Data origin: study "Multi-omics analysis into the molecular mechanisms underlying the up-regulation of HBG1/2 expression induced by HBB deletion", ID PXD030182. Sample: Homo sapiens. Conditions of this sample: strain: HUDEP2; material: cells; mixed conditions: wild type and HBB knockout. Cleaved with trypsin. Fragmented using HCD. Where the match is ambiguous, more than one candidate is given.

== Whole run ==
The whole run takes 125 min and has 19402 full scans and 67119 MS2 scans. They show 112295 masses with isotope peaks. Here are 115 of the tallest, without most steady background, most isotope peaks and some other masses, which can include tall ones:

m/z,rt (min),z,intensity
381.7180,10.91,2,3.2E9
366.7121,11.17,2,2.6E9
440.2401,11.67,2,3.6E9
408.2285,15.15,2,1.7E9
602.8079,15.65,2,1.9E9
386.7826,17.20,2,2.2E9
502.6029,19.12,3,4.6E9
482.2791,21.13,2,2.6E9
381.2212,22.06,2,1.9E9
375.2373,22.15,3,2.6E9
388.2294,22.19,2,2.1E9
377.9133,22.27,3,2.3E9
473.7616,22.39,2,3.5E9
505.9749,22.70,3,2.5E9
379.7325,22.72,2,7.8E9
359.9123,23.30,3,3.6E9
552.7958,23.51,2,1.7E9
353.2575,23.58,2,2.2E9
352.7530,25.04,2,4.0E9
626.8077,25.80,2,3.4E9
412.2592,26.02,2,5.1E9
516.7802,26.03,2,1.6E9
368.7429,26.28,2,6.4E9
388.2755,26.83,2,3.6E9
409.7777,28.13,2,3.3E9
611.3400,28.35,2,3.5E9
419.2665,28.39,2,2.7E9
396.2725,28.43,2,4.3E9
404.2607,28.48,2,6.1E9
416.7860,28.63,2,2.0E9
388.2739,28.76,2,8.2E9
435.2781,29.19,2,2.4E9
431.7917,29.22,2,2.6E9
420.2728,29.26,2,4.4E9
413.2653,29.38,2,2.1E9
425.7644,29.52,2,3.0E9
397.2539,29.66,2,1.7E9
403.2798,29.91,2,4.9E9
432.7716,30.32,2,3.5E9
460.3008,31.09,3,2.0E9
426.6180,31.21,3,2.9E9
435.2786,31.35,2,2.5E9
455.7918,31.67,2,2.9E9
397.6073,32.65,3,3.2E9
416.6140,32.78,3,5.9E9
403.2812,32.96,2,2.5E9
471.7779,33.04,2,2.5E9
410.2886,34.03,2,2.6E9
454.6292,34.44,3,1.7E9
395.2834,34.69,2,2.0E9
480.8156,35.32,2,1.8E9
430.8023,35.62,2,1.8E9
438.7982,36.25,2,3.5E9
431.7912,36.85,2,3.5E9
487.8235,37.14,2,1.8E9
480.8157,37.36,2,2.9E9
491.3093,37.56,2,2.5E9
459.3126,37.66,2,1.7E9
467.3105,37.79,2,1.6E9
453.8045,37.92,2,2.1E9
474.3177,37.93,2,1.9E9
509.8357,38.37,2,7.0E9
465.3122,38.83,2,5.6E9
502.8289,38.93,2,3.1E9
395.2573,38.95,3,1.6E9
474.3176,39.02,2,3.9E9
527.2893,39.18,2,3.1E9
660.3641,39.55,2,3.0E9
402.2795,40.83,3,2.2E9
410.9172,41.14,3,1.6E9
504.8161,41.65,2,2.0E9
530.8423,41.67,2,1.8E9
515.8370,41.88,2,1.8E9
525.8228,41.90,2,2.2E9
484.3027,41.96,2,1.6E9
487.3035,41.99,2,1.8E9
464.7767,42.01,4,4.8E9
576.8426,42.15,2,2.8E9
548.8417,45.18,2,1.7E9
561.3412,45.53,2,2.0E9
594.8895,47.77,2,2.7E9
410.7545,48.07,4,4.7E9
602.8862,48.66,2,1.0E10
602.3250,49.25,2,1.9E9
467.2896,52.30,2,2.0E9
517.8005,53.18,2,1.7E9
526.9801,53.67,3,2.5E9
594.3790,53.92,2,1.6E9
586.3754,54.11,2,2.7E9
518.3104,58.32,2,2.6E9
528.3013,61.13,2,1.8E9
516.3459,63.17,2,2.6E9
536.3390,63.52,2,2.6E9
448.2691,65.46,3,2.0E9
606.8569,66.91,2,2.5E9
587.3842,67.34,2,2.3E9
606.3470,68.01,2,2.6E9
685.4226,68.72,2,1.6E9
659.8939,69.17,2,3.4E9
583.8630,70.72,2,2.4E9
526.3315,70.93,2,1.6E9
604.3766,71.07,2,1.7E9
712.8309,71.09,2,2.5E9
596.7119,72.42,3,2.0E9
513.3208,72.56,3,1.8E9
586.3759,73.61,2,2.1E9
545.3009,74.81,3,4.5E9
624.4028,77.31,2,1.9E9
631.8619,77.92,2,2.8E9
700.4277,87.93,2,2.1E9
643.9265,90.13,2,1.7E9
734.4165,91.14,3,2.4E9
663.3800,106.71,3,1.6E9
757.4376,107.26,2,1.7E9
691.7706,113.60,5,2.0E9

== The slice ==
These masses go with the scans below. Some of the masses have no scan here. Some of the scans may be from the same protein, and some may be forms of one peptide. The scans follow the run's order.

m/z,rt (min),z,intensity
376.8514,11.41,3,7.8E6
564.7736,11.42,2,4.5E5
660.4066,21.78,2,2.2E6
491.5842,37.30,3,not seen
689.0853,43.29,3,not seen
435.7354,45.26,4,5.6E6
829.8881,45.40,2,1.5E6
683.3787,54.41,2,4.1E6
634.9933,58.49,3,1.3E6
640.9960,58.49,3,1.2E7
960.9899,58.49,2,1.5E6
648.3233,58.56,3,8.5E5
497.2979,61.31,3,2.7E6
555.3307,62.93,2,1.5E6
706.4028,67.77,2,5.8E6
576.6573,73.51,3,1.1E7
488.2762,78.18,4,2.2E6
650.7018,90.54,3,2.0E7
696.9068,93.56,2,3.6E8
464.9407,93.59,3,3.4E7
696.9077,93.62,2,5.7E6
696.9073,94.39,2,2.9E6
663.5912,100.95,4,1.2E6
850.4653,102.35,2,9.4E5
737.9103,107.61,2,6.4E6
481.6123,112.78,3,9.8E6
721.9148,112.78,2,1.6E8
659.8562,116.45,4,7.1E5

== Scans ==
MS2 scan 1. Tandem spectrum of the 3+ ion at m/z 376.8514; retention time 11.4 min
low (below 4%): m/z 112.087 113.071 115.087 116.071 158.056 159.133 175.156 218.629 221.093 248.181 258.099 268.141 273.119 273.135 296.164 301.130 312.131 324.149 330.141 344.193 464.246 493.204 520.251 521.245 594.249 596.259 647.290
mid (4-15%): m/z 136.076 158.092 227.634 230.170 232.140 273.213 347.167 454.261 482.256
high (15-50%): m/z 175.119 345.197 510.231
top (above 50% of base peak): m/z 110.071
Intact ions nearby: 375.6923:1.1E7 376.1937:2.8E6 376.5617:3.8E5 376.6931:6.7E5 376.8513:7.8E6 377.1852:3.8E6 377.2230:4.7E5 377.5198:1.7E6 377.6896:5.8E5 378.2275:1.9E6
Peak annotations: 110.071 (imm. H), 112.087 (imm. R-NH3), 136.076 (imm. Y), 158.092 (y1-NH3), 175.119 (y1), 221.093 (internal-YG), 230.170 (cleaved tag), 273.119 (y2-NH3), 273.135 (internal-HY-CO), 301.130 (internal-HY), 324.149 (y5++), 330.141 (y3-NH3), 345.197 (b1), 347.167 (y3), 454.261 (a2), 464.246 (b2-H2O), 482.256 (b2), 493.204 (y4-NH3), 510.231 (y4), 647.290 (y5)
Sequence: (+229.16)-DHHYGDR (0.99)
From: Chromodomain-helicase-DNA-binding protein 2 (CHD2, O14647)

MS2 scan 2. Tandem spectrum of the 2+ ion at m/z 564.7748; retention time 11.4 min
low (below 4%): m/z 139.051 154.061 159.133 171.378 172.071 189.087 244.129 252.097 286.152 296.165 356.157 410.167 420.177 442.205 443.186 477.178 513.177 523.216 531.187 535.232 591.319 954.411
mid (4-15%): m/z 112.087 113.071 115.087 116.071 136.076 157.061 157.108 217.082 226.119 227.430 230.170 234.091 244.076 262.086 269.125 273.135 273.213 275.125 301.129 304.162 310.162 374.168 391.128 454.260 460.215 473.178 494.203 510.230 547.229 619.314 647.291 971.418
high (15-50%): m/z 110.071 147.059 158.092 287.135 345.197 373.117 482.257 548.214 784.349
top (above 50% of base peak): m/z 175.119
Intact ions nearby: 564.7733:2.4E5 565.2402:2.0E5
The same neutral mass as scan 1, at another charge and at about the same time. Shared peaks include that scan's b1, b2, y1, y4 and y5.
Peak annotations: 110.071 (imm. H), 112.087 (imm. R-NH3), 136.076 (imm. Y), 157.108 (y1-H2O), 158.092 (y1-NH3), 175.119 (y1), 230.170 (cleaved tag), 273.135 (internal-HY-CO), 275.125 (internal-HH), 301.129 (internal-HY), 345.197 (b1), 454.260 (a2), 473.178 (internal-HYGD), 482.257 (b2), 510.230 (y4), 591.319 (a3), 619.314 (b3), 647.291 (y5), 784.349 (y6)
Sequence: (+229.16)-DHHYGDR (0.90)
From: Chromodomain-helicase-DNA-binding protein 2 (CHD2, O14647)

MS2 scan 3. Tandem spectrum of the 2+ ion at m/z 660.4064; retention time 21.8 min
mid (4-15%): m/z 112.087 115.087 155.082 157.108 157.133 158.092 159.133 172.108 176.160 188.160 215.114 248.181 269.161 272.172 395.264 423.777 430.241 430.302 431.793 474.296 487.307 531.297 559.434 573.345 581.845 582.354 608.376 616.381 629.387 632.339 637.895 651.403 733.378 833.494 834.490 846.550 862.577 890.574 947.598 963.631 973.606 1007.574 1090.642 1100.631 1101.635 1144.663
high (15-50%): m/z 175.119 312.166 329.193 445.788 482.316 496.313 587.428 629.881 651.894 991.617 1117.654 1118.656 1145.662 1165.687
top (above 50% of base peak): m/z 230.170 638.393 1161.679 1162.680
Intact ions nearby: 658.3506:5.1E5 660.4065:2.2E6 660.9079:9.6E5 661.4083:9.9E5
Peak annotations: 112.087 (imm. R-NH3), 157.108 (y1-H2O), 158.092 (y1-NH3), 175.119 (y1), 215.114 (y2-NH3), 230.170 (cleaved tag), 312.166 (y3-NH3), 329.193 (y3), 430.241 (y4), 445.788 (b4++), 487.307 (b5-H2O++), 496.313 (b5++), 559.434 (a1), 573.345 (b7++), 587.428 (b1), 632.339 (y6), 651.403 (precursor-H2O++), 651.894 (precursor-NH3++), 733.378 (y7), 862.577 (a4), 890.574 (b4), 973.606 (b5-H2O), 991.617 (b5)
Sequence: (+229.16)-K(+229.16)TTTTPGR (0.99)
From: High mobility group protein HMG-I/HMG-Y (HMGA1, P17096)

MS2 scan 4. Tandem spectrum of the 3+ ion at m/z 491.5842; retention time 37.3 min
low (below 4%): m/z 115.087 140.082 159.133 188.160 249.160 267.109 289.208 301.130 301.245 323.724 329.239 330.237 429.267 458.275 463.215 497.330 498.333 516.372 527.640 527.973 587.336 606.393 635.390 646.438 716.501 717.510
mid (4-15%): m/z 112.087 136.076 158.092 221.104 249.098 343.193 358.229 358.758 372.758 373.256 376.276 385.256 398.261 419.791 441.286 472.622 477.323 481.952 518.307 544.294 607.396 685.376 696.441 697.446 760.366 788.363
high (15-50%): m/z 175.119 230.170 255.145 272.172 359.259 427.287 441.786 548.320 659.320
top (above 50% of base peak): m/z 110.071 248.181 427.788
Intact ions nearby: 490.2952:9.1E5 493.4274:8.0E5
Peak annotations: 110.071 (imm. H), 112.087 (imm. R-NH3), 136.076 (imm. Y), 158.092 (y1-NH3), 175.119 (y1), 230.170 (cleaved tag), 255.145 (y2-NH3), 272.172 (y2), 330.237 (a1), 343.193 (y5++), 358.229 (b1), 385.256 (y3), 429.267 (b2), 463.215 (b6++), 544.294 (b3), 548.320 (y4), 659.320 (b4), 685.376 (y5), 760.366 (a5), 788.363 (b5)
Sequence: (+229.16)-QADDEHYIPR (0.99)
From: Tubulin gamma-1 chain (TUBG1, P23258) (or a close relative)

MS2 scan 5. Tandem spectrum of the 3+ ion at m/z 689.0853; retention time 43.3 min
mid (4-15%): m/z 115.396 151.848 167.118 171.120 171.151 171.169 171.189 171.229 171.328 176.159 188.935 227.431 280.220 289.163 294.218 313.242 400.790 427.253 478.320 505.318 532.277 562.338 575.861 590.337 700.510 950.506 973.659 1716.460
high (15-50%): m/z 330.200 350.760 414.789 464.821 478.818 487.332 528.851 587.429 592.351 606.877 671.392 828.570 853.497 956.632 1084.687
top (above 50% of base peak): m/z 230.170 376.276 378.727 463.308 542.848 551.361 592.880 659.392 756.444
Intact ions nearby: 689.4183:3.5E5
Peak annotations: 230.170 (cleaved tag), 294.218 (b1++), 330.200 (y4++), 350.760 (b2++), 376.276 (y1), 378.727 (y5++), 414.789 (b3++), 427.253 (y6++), 478.818 (b4++), 505.318 (y2), 542.848 (b5++), 562.338 (y3), 587.429 (b1), 606.877 (b6++), 659.392 (y4), 700.510 (b2), 756.444 (y5), 828.570 (b3), 853.497 (y6), 956.632 (b4), 1084.687 (b5)
Sequence: (+229.16)-K(+229.16)IQQQQPPPGEK(+229.16) (0.99)
From: Valine--tRNA ligase (VARS1, P26640)

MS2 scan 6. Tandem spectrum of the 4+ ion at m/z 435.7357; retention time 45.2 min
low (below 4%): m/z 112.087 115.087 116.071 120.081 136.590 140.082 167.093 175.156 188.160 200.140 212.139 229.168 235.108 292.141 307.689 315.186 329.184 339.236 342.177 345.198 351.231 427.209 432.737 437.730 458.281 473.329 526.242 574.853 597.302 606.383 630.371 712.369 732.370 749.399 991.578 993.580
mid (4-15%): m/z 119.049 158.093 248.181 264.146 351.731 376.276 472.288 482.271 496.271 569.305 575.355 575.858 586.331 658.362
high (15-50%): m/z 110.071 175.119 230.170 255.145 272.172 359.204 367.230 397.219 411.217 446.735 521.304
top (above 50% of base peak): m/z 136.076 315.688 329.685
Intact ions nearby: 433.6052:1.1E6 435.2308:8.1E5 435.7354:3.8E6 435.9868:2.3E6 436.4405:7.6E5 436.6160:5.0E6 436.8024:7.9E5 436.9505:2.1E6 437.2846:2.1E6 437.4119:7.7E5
Peak annotations: 110.071 (imm. H), 112.087 (imm. R-NH3), 136.076 (imm. Y), 136.590 (y2++), 158.093 (y1-NH3), 175.119 (y1), 230.170 (cleaved tag), 235.108 (internal-YA), 255.145 (y2-NH3), 272.172 (y2), 292.141 (internal-PGH), 329.685 (b4++), 339.236 (a1), 342.177 (y3-NH3), 359.204 (y3), 367.230 (b1), 411.217 (b5++), 437.730 (b6-H2O++), 446.735 (b6++), 472.288 (y4), 496.271 (b7++), 521.304 (b3), 526.242 (internal-PGHYA), 569.305 (y5-NH3), 586.331 (y5), 630.371 (a4), 658.362 (b4), 732.370 (y6-NH3), 749.399 (y6)
Sequence: (+229.16)-HPGHYAVYNLSPR (0.99)
From: Cyclin-G-associated kinase (GAK, O14976)

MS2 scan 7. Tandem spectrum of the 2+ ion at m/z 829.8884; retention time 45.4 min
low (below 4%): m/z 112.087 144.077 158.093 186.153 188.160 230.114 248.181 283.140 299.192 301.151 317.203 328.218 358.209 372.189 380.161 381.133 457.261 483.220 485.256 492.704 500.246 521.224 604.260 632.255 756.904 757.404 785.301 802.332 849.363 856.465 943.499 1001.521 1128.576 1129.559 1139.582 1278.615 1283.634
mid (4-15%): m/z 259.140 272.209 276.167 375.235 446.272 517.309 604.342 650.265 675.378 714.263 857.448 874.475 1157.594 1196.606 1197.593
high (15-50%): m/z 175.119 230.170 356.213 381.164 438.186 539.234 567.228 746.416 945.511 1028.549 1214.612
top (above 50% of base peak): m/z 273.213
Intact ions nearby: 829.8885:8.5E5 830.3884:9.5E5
Peak annotations: 112.087 (imm. R-NH3), 158.093 (y1-NH3), 175.119 (y1), 230.114 (internal-AAS), 230.170 (cleaved tag), 259.140 (y2-NH3), 276.167 (y2), 301.151 (internal-AASA), 358.209 (y3-NH3), 375.235 (y3), 381.164 (b1), 438.186 (b2), 446.272 (y4), 517.309 (y5), 539.234 (a3), 567.228 (b3), 604.342 (y6), 650.265 (b4-CH4SO), 675.378 (y7), 714.263 (b4), 746.416 (y8), 785.301 (b5), 849.363 (b6-CH4SO), 856.465 (y9-H2O), 857.448 (y9-NH3), 874.475 (y9), 945.511 (y10), 1028.549 (y11-CH4SO), 1157.594 (y12-CH4SO), 1214.612 (y13-CH4SO), 1278.615 (y13)
Sequence: [+229.1629]-C[+47.9847]GEM[+15.9949]AQAASAAVTR (0.40)
From: Valine--tRNA ligase (VARS1, P26640), if the peptide is right

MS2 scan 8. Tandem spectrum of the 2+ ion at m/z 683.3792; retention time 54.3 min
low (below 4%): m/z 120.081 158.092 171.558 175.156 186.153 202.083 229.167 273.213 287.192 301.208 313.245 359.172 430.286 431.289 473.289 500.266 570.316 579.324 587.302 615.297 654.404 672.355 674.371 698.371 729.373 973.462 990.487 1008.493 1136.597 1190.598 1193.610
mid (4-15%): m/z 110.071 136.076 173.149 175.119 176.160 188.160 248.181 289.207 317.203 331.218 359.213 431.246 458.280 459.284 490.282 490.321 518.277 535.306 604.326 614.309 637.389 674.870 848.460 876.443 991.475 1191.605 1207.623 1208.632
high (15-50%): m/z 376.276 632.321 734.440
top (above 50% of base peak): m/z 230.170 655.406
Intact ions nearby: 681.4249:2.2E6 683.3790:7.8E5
Peak annotations: 120.081 (imm. F), 230.170 (cleaved tag), 289.207 (a1), 317.203 (b1), 359.172 (internal-NPF), 359.213 (y4-NH3++), 376.276 (y1), 431.246 (b2), 473.289 (y2-NH3), 490.282 (a3), 490.321 (y2), 500.266 (b3-H2O), 518.277 (b3), 604.326 (a4), 614.309 (b4-H2O), 615.297 (b4-NH3), 632.321 (b4), 637.389 (y3), 674.371 (precursor-H2O++), 674.870 (precursor-NH3++), 729.373 (b5), 734.440 (y4), 876.443 (b6), 973.462 (b7-NH3), 990.487 (b7)
Sequence: (+229.16)-SNSNPFNK(+229.16) (0.99)
From: Chromodomain-helicase-DNA-binding protein 2 (CHD2, O14647)

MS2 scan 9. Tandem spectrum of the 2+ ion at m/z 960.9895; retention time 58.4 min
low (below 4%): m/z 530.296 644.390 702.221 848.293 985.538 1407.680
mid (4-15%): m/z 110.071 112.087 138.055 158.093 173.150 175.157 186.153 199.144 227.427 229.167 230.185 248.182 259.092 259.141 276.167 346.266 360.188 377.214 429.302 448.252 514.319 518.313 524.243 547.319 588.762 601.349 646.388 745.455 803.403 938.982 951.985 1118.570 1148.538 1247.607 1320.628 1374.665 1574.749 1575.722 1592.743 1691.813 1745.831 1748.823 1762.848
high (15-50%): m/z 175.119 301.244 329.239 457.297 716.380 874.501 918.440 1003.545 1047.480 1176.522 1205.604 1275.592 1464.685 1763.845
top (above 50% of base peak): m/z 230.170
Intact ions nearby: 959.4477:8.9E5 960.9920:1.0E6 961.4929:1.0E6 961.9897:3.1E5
Peak annotations: 112.087 (imm. R-NH3), 158.093 (y1-NH3), 175.119 (y1), 199.144 (internal-VV), 230.170 (cleaved tag), 259.092 (internal-EE), 259.141 (y2-NH3), 276.167 (y2), 301.244 (a1), 329.239 (b1), 360.188 (y3-NH3), 377.214 (y3), 429.302 (a2), 448.252 (y4), 457.297 (b2), 514.319 (b3), 530.296 (y5-NH3), 547.319 (y5), 601.349 (b4), 646.388 (y6), 716.380 (b5), 745.455 (y7), 803.403 (b6), 874.501 (y8), 918.440 (b7), 951.985 (precursor-H2O++), 985.538 (y9-H2O), 1003.545 (y9), 1047.480 (b8), 1118.570 (y10), 1176.522 (b9), 1205.604 (y11), 1275.592 (b10), 1320.628 (y12), 1374.665 (b11), 1464.685 (y14), 1575.722 (y15-NH3), 1592.743 (y15)
Sequence: (+229.16)-VQGSDSDEEVVVATTR (0.99)
From: Valine--tRNA ligase (VARS1, P26640)

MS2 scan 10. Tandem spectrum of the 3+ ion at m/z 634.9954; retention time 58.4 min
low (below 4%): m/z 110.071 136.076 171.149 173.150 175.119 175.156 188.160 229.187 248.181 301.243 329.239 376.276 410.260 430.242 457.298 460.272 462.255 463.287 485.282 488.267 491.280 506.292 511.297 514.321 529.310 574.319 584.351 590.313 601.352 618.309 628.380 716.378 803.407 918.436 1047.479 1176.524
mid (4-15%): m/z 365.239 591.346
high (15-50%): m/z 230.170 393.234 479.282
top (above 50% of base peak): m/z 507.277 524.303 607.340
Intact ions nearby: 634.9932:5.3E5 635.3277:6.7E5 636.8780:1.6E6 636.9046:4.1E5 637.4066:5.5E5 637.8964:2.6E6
Peak annotations: 175.119 (y1), 230.170 (cleaved tag), 301.243 (a1), 329.239 (b1), 430.242 (y4), 457.298 (b2), 511.297 (y5-H2O), 514.321 (b3), 529.310 (y5), 601.352 (b4), 628.380 (y6), 716.378 (b5), 803.407 (b6), 918.436 (b7), 1047.479 (b8), 1176.524 (b9)
Sequence: (+229.16)-VQGSDSDEEVVVATT(-18.01)R (0.20) or (+229.16)-VQGSDSDEEVVVAT(-18.01)TR (0.20)
From: Valine--tRNA ligase (VARS1, P26640), if the peptide is right

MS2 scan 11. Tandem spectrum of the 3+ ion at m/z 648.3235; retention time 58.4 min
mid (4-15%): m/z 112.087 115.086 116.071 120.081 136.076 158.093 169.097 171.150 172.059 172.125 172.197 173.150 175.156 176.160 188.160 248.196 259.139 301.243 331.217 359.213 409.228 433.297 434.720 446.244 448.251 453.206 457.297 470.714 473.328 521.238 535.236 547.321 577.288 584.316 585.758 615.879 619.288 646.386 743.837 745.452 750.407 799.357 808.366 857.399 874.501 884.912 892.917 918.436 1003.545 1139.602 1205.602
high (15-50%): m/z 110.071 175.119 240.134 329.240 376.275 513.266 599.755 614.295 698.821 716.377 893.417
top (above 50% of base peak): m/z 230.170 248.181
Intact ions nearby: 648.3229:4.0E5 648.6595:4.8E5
Relative to scan 9, the neutral mass is about 21.98 Da heavier. Recurring here: scan 9's b5, b7, y1, y4, y5, y6, y7 and y8.
Peak annotations: 112.087 (imm. R-NH3), 158.093 (y1-NH3), 175.119 (y1), 230.170 (cleaved tag), 259.139 (y2-NH3), 301.243 (a1), 329.240 (b1), 448.251 (y4), 457.297 (b2), 513.266 (y9++), 547.321 (y5), 614.295 (y11++), 646.386 (y6), 716.377 (b5), 743.837 (y14++), 745.452 (y7), 799.357 (y15-NH3++), 874.501 (y8), 918.436 (b7)
Sequence: (+229.16)-VQGSDSDEEVVVATTR and a sodium ion in place of a proton (+21.982 Da), position not fixed by the fragments (0.90)
From: Valine--tRNA ligase (VARS1, P26640)

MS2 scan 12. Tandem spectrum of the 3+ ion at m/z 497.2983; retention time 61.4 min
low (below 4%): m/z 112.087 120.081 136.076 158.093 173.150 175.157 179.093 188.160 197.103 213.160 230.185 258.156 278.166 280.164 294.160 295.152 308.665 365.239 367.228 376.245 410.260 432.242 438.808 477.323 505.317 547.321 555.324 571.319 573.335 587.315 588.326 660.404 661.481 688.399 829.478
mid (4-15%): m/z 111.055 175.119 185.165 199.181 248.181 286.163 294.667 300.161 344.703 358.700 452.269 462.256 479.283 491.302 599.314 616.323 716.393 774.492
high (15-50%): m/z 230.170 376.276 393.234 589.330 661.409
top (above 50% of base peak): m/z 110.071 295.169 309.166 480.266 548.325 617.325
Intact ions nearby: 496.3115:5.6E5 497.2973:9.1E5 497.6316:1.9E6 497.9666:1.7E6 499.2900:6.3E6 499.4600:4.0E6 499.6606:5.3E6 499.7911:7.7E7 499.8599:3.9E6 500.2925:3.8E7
Peak annotations: 110.071 (imm. H), 136.076 (imm. Y), 185.165 (internal-VI-CO), 213.160 (internal-VI), 230.170 (cleaved tag), 300.161 (b3-H2O++), 309.166 (b3++), 358.700 (b4++), 365.239 (a1), 376.276 (y1), 393.234 (b1), 452.269 (a2), 462.256 (b2-H2O), 480.266 (b2), 491.302 (y2), 548.325 (y3), 589.330 (a3), 599.314 (b3-H2O), 617.325 (b3), 661.409 (y4), 688.399 (a4), 716.393 (b4), 774.492 (y5), 829.478 (b5)
Sequence: (+229.16)-YSHVILGDK(+229.16) (0.99)
From: MAX gene-associated protein (MGA, Q8IWI9)

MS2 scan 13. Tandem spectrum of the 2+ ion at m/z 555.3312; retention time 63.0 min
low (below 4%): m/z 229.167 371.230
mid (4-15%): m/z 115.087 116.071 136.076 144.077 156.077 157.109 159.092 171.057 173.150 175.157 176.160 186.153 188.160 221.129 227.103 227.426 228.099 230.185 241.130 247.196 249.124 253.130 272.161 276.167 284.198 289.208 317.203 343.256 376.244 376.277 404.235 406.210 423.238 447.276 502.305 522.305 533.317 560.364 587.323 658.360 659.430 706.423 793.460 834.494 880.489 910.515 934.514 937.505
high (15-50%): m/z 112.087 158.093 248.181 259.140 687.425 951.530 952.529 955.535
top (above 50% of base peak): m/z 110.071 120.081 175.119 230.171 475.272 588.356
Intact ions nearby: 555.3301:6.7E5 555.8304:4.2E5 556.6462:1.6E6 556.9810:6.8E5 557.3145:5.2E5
Peak annotations: 112.087 (imm. R-NH3), 120.081 (imm. F), 157.109 (y1-H2O), 158.093 (y1-NH3), 175.119 (y1), 221.129 (internal-FT-CO), 230.171 (cleaved tag), 249.124 (internal-FT), 259.140 (y2-NH3), 272.161 (internal-SAL), 276.167 (y2), 284.198 (internal-ALV), 289.208 (a1), 317.203 (b1), 371.230 (internal-SALV), 376.244 (a2), 404.235 (b2), 406.210 (y3-NH3), 423.238 (y3), 447.276 (a3), 475.272 (b3), 522.305 (y4), 560.364 (a4), 588.356 (b4), 659.430 (a5), 687.425 (b5), 706.423 (y6), 793.460 (y7), 834.494 (b6)
Sequence: (+229.16)-SSALVFTR (0.99)
From: Glycosylated lysosomal membrane protein (GLMP, Q8WWB7)

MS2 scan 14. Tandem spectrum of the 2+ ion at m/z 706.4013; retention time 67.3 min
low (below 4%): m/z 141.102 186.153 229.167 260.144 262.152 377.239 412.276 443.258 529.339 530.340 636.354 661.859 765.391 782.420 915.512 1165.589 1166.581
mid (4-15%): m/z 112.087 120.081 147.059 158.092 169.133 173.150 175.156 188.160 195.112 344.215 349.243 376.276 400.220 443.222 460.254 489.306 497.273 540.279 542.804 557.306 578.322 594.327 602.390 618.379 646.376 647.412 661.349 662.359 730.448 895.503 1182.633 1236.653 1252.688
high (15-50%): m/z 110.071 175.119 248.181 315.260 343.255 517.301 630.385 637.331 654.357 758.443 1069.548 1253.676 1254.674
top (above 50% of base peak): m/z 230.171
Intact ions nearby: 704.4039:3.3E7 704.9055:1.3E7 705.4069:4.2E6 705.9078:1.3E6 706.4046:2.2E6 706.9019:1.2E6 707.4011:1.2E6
Peak annotations: 112.087 (imm. R-NH3), 158.092 (y1-NH3), 175.119 (y1), 195.112 (internal-PP), 230.171 (cleaved tag), 262.152 (y2), 315.260 (a1), 343.255 (b1), 443.222 (y4-NH3), 460.254 (y4), 489.306 (a2), 517.301 (b2), 540.279 (y5-NH3), 557.306 (y5), 602.390 (a3), 630.385 (b3), 636.354 (y6-H2O), 637.331 (y6-NH3), 654.357 (y6), 730.448 (a4), 758.443 (b4), 765.391 (y7-NH3), 782.420 (y7), 895.503 (y8), 1069.548 (y9)
Sequence: [+229.1629]-IC[+71.0371]LQPPPTSR (0.90)
From: Valine--tRNA ligase (VARS1, P26640)

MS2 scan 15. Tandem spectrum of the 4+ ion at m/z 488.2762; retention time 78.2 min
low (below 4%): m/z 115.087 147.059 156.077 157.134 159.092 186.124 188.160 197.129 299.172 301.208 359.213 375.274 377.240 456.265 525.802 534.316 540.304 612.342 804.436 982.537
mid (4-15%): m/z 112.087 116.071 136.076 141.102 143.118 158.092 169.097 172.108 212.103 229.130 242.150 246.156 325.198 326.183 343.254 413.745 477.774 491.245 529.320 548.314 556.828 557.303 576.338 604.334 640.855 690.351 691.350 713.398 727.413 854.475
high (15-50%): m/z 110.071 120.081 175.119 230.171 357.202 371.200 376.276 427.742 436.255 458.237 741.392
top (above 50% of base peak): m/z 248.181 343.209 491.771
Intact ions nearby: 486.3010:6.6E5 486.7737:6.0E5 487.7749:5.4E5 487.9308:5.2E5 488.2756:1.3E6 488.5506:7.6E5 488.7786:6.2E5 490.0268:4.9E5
Peak annotations: 110.071 (imm. H), 112.087 (imm. R-NH3), 141.102 (internal-PA-CO), 158.092 (y1-NH3), 169.097 (internal-PA), 172.108 (y3++), 175.119 (y1), 229.130 (y2-NH3), 230.171 (cleaved tag), 242.150 (internal-LQ), 246.156 (y2), 299.172 (internal-LQG), 325.198 (y3-H2O), 326.183 (y3-NH3), 343.209 (y3), 371.200 (b4++), 427.742 (b5++), 458.237 (y4), 491.245 (b2), 491.771 (b6++), 548.314 (b7++), 557.303 (y5), 576.338 (a3), 604.334 (b3), 612.342 (b8++), 640.855 (b9++), 713.398 (a4), 727.413 (y7), 741.392 (b4), 804.436 (b12++), 854.475 (b5), 982.537 (b6)
Sequence: [+229.1629]-C[+71.0371]SIHLQLQGLVDPAR (0.90)
From: Valine--tRNA ligase (VARS1, P26640)

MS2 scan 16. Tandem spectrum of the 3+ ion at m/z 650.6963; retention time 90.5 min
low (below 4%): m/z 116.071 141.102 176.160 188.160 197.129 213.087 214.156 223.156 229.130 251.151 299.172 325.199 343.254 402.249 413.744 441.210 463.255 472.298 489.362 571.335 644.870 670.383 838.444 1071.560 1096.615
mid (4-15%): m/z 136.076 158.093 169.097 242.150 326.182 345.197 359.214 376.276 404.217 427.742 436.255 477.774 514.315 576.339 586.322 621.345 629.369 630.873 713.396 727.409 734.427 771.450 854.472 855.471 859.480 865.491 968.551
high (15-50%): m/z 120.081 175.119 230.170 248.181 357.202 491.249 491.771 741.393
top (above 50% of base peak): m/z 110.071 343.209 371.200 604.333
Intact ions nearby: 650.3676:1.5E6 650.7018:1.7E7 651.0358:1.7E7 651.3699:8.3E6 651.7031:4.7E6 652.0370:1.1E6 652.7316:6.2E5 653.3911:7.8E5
The same neutral mass as scan 15, at another charge, but 12 min later. The peaks in common include that scan's b4, b4++, b5, b5++, b6++, y1, y3 and y7.
Peak annotations: 110.071 (imm. H), 141.102 (internal-PA-CO), 158.093 (y1-NH3), 169.097 (internal-PA), 175.119 (y1), 213.087 (internal-DP), 214.156 (internal-LQ-CO), 223.156 (internal-IH-CO), 229.130 (y2-NH3), 230.170 (cleaved tag), 242.150 (internal-LQ), 251.151 (internal-IH), 299.172 (internal-LQG), 325.199 (y3-H2O), 326.182 (y3-NH3), 343.209 (y3), 371.200 (b4++), 404.217 (b1), 427.742 (b5++), 441.210 (y4-NH3), 463.255 (a2), 491.249 (b2), 491.771 (b6++), 576.339 (a3), 586.322 (b3-H2O), 604.333 (b3), 670.383 (y6), 713.396 (a4), 727.409 (y7), 741.393 (b4), 838.444 (y8-NH3), 854.472 (b5), 855.471 (y8), 968.551 (y9), 1096.615 (y10)
Sequence: [+229.1629]-C[+71.0371]SIHLQLQGLVDPAR (0.90)
From: Valine--tRNA ligase (VARS1, P26640)

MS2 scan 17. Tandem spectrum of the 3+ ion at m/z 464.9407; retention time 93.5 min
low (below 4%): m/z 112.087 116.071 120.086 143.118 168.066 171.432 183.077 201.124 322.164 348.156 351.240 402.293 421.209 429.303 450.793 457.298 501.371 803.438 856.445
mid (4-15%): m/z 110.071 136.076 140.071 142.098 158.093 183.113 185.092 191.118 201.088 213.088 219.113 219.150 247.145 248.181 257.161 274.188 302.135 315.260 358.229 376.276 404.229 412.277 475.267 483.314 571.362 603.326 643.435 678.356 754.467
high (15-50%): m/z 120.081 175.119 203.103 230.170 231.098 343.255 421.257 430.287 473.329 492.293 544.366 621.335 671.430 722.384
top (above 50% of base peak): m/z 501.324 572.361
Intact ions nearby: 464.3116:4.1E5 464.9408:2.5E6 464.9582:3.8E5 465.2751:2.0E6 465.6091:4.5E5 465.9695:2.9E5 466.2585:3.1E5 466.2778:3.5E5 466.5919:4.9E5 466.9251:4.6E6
Peak annotations: 112.087 (imm. R-NH3), 120.081 (imm. F), 158.093 (y1-NH3), 175.119 (y1), 183.077 (internal-EA-H2O), 183.113 (internal-VT-H2O), 191.118 (internal-AF-CO), 201.088 (internal-EA), 201.124 (internal-VT), 203.103 (internal-TE-CO), 213.088 (internal-TE-H2O), 219.113 (internal-AF), 219.150 (internal-FV-CO), 230.170 (cleaved tag), 231.098 (internal-TE), 247.145 (internal-FV), 257.161 (y2-NH3), 274.188 (y2), 302.135 (internal-TEA), 315.260 (a1), 343.255 (b1), 348.156 (internal-EAF), 402.293 (a2), 404.229 (y3-NH3), 412.277 (b2-H2O), 421.257 (y3), 430.287 (b2), 473.329 (a3), 475.267 (y4-NH3), 483.314 (b3-H2O), 492.293 (y4), 501.324 (b3), 544.366 (a4), 572.361 (b4), 603.326 (y5-H2O), 621.335 (y5), 643.435 (a5), 671.430 (b5), 722.384 (y6), 754.467 (b6-H2O), 803.438 (y7-H2O)
Sequence: (+229.16)-LSAAVTEAFVR (0.99)
From: Valine--tRNA ligase (VARS1, P26640)

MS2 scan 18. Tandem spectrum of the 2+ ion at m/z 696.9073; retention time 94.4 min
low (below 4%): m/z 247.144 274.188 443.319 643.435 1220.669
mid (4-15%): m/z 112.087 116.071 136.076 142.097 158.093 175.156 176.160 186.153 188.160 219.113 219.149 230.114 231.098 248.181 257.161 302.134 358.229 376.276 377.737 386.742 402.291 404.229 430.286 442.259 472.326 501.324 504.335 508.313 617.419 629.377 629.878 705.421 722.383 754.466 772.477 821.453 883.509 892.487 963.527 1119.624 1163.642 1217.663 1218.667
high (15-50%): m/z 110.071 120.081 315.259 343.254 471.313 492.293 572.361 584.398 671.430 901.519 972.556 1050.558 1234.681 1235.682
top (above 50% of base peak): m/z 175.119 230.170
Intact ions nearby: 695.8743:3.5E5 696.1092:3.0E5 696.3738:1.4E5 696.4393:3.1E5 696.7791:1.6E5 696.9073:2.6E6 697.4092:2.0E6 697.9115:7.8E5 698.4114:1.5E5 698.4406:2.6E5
Same neutral mass as scan 17, at another charge. Shared peaks include that scan's b2, b3, b4, b5, y1, y2, y4 and y6.
Peak annotations: 112.087 (imm. R-NH3), 120.081 (imm. F), 158.093 (y1-NH3), 175.119 (y1), 219.113 (internal-AF), 219.149 (internal-FV-CO), 230.114 (internal-SAA), 230.170 (cleaved tag), 231.098 (internal-TE), 247.144 (internal-FV), 257.161 (y2-NH3), 274.188 (y2), 302.134 (internal-TEA), 315.259 (a1), 343.254 (b1), 402.291 (a2), 404.229 (y3-NH3), 430.286 (b2), 492.293 (y4), 501.324 (b3), 572.361 (b4), 643.435 (a5), 671.430 (b5), 722.383 (y6), 754.466 (b6-H2O), 772.477 (b6), 821.453 (y7), 883.509 (b7-H2O), 892.487 (y8), 901.519 (b7), 963.527 (y9), 972.556 (b8), 1050.558 (y10), 1119.624 (b9)
Sequence: (+229.16)-LSAAVTEAFVR (0.99)
From: Valine--tRNA ligase (VARS1, P26640)

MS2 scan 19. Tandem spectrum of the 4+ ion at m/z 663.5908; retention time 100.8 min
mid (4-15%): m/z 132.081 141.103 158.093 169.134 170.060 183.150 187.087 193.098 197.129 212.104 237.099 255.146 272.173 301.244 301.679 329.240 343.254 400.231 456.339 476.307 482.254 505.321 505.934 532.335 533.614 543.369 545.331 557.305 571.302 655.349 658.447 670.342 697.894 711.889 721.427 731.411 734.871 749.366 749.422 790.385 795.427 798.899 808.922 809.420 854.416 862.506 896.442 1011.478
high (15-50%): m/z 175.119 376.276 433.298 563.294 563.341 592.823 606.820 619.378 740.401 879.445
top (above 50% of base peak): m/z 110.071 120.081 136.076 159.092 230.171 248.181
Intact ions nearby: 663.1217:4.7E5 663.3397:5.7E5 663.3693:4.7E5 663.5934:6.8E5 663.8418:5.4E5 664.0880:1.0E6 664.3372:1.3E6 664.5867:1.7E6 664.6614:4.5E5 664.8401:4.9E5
Peak annotations: none made
Sequence: unidentified

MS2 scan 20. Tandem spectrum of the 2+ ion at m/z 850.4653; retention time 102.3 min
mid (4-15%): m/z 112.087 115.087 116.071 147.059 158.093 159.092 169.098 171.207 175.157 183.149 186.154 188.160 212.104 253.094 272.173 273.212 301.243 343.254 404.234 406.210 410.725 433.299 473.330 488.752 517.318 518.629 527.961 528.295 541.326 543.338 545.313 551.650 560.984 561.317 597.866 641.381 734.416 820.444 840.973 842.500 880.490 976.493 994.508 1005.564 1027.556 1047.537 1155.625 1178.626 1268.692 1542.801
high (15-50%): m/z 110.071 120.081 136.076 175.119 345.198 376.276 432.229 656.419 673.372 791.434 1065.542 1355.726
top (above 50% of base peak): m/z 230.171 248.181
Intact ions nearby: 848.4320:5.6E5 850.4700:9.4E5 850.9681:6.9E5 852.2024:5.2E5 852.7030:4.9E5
Compared with scan 13, this peptide measures about 590.27 Da heavier. The peaks in common include scan 13's y1. Moved by the same mass: that scan's b2 to 994.508 (b7 here), b3 to 1065.542 (b8 here), b4 to 1178.626 (b9 here).
Peak annotations: 112.087 (imm. R-NH3), 120.081 (imm. F), 158.093 (y1-NH3), 175.119 (y1), 230.171 (cleaved tag), 345.198 (b1), 404.234 (a2), 406.210 (y3-NH3), 432.229 (b2), 517.318 (a3), 545.313 (b3), 673.372 (b4), 820.444 (b5), 880.490 (y8), 976.493 (b7-H2O), 994.508 (b7), 1027.556 (y9), 1047.537 (b8-H2O), 1065.542 (b8), 1155.625 (y10), 1178.626 (b9), 1268.692 (y11), 1355.726 (y12)
Sequence: (+229.16)-DSIQFSSALVFTR (0.99)
From: Glycosylated lysosomal membrane protein (GLMP, Q8WWB7)

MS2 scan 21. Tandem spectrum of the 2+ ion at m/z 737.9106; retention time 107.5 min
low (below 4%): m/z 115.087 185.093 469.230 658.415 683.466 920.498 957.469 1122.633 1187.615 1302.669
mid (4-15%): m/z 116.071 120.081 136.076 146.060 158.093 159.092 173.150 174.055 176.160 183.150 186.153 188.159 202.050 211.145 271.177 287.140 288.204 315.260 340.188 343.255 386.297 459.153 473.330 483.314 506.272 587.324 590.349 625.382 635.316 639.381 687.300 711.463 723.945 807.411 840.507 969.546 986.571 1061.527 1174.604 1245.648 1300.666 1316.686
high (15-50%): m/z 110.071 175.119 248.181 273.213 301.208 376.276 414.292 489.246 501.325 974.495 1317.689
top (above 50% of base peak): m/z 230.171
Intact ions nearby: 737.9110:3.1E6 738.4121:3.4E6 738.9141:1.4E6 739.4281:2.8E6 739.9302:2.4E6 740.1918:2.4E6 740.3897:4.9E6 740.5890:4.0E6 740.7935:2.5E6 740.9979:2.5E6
Peak annotations: 158.093 (y1-NH3), 159.092 (imm. W), 175.119 (y1), 183.150 (internal-PL-CO), 185.093 (internal-SP), 211.145 (internal-PL), 230.171 (cleaved tag), 271.177 (y2-NH3), 273.213 (a1), 288.204 (y2), 301.208 (b1), 340.188 (internal-PLE), 386.297 (a2), 414.292 (b2), 469.230 (internal-PLEE), 473.330 (a3), 483.314 (b3-H2O), 489.246 (y3-NH3), 501.325 (b3), 506.272 (y3), 635.316 (y4), 683.466 (a5), 687.300 (internal-PLEEW(+31.99)), 711.463 (b5), 840.507 (b6), 957.469 (y7-NH3), 969.546 (b7), 974.495 (y7), 1061.527 (y8), 1174.604 (y9), 1187.615 (b8)
Sequence: (+229.16)-ALSPLEEW(+31.99)LR (0.90)
From: Valine--tRNA ligase (VARS1, P26640)

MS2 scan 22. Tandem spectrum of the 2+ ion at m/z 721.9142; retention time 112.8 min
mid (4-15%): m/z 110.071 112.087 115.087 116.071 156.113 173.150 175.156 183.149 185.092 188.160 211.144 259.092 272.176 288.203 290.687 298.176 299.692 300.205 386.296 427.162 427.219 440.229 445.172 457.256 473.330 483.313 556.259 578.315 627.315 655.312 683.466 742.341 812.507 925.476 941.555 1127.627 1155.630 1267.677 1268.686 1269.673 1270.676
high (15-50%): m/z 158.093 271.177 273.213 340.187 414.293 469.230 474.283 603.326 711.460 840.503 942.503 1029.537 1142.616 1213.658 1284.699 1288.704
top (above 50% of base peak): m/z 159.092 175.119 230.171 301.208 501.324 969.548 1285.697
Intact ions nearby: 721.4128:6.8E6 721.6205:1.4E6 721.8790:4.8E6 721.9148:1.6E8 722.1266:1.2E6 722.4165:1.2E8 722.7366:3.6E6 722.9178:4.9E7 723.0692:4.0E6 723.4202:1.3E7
Compared with scan 21, the neutral mass is about 31.99 Da lighter. The peaks in common include scan 21's b1, b2, b3, b5, b6, b7, y1 and y2. Moved by the same mass: scan 21's b8 to 1155.630, y3 to 474.283, y4 to 603.326, y7 to 942.503, y8 to 1029.537.
Peak annotations: 112.087 (imm. R-NH3), 158.093 (y1-NH3), 159.092 (imm. W), 175.119 (y1), 183.149 (internal-PL-CO), 185.092 (internal-SP), 211.144 (internal-PL), 230.171 (cleaved tag), 259.092 (internal-EE), 271.177 (y2-NH3), 273.213 (a1), 288.203 (y2), 298.176 (internal-LSP), 301.208 (b1), 340.187 (internal-PLE), 386.296 (a2), 414.293 (b2), 427.162 (internal-EEW-H2O), 427.219 (internal-SPLE), 445.172 (internal-EEW), 457.256 (y3-NH3), 469.230 (internal-PLEE), 473.330 (a3), 474.283 (y3), 483.313 (b3-H2O), 501.324 (b3), 603.326 (y4), 655.312 (internal-PLEEW), 683.466 (a5), 711.460 (b5), 812.507 (a6), 840.503 (b6), 925.476 (y7-NH3), 941.555 (a7), 942.503 (y7), 969.548 (b7), 1029.537 (y8), 1127.627 (a8), 1142.616 (y9), 1155.630 (b8)
Sequence: (+229.16)-ALSPLEEWLR (0.99)
From: Valine--tRNA ligase (VARS1, P26640)

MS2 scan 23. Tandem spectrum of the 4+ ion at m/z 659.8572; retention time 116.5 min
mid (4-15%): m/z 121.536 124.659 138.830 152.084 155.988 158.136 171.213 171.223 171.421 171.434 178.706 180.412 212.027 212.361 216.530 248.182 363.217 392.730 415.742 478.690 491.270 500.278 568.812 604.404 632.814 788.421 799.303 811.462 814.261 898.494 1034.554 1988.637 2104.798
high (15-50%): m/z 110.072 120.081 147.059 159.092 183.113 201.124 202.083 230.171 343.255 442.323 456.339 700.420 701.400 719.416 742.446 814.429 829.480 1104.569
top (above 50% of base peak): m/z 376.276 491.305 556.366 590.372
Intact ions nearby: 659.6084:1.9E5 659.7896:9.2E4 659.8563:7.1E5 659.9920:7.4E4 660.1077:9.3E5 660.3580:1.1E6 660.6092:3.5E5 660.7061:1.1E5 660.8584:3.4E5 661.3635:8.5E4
Peak annotations: 159.092 (imm. W), 183.113 (internal-IS-H2O), 201.124 (internal-IS), 202.083 (internal-NS), 230.171 (cleaved tag), 343.255 (b1), 376.276 (y1), 442.323 (b2), 491.305 (y2), 556.366 (b3), 590.372 (y3), 701.400 (y4-H2O), 719.416 (y4), 742.446 (b4), 811.462 (b5-H2O), 829.480 (b5), 1034.554 (y7), 1104.569 (b7)
Sequence: [+229.1629]-LVNWSC[+71.0371]TLNSAISDIEVDK[+229.1629] (0.90)
From: Valine--tRNA ligase (VARS1, P26640)

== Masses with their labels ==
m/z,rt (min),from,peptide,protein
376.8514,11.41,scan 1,(+229.16)-DHHYGDR,CHD2
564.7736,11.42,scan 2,(+229.16)-DHHYGDR,CHD2
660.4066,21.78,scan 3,(+229.16)-K(+229.16)TTTTPGR,HMGA1
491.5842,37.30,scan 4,(+229.16)-QADDEHYIPR,TUBG1 (or a close relative)
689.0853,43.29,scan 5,(+229.16)-K(+229.16)IQQQQPPPGEK(+229.16),VARS1
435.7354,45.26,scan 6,(+229.16)-HPGHYAVYNLSPR,GAK
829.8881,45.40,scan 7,[+229.1629]-C[+47.9847]GEM[+15.9949]AQAASAAVTR (only a guess),"VARS1, if the peptide is right"
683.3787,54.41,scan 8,(+229.16)-SNSNPFNK(+229.16),CHD2
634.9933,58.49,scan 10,(+229.16)-VQGSDSDEEVVVATT(-18.01)R (only a guess),"VARS1, if the peptide is right"
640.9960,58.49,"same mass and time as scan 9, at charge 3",(+229.16)-VQGSDSDEEVVVATTR,VARS1
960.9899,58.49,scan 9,(+229.16)-VQGSDSDEEVVVATTR,VARS1
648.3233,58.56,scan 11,(+229.16)-VQGSDSDEEVVVATTR + a sodium ion in place of a proton (+21.982 Da) (site open),VARS1
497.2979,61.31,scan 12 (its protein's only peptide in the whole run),(+229.16)-YSHVILGDK(+229.16),MGA (rests on one peptide)
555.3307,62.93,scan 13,(+229.16)-SSALVFTR,GLMP
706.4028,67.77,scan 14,[+229.1629]-IC[+71.0371]LQPPPTSR,VARS1
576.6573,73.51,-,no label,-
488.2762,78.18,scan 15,[+229.1629]-C[+71.0371]SIHLQLQGLVDPAR,VARS1
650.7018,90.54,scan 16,[+229.1629]-C[+71.0371]SIHLQLQGLVDPAR,VARS1
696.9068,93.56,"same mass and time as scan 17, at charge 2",(+229.16)-LSAAVTEAFVR,VARS1
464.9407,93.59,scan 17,(+229.16)-LSAAVTEAFVR,VARS1
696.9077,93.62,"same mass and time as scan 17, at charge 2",(+229.16)-LSAAVTEAFVR,VARS1
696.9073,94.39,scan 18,(+229.16)-LSAAVTEAFVR,VARS1
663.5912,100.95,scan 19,no label,-
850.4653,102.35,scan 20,(+229.16)-DSIQFSSALVFTR,GLMP
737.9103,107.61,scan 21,(+229.16)-ALSPLEEW(+31.99)LR,VARS1
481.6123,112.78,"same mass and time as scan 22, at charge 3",(+229.16)-ALSPLEEWLR,VARS1
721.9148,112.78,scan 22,(+229.16)-ALSPLEEWLR,VARS1
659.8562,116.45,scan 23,[+229.1629]-LVNWSC[+71.0371]TLNSAISDIEVDK[+229.1629],VARS1

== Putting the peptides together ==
- Scans 1, 2 and 8: 2 peptides of Chromodomain-helicase-DNA-binding protein 2 (CHD2, O14647). These scans cover residues 958-965 and 1672-1678 of its 1828 residues.
- Scans 5, 9, 11, 14, 15, 16, 17, 18, 21, 22 and 23: 7 peptides of Valine--tRNA ligase (VARS1, P26640). These scans cover residues 40-49, 138-147, 252-263, 451-461, 474-492, 522-537 and 1185-1199 of its 1264 residues. Scans 7 and 10 may belong here too.
- Scans 13 and 20: 2 peptides of Glycosylated lysosomal membrane protein (GLMP, Q8WWB7). These scans cover residues 114-126 of its 406 residues.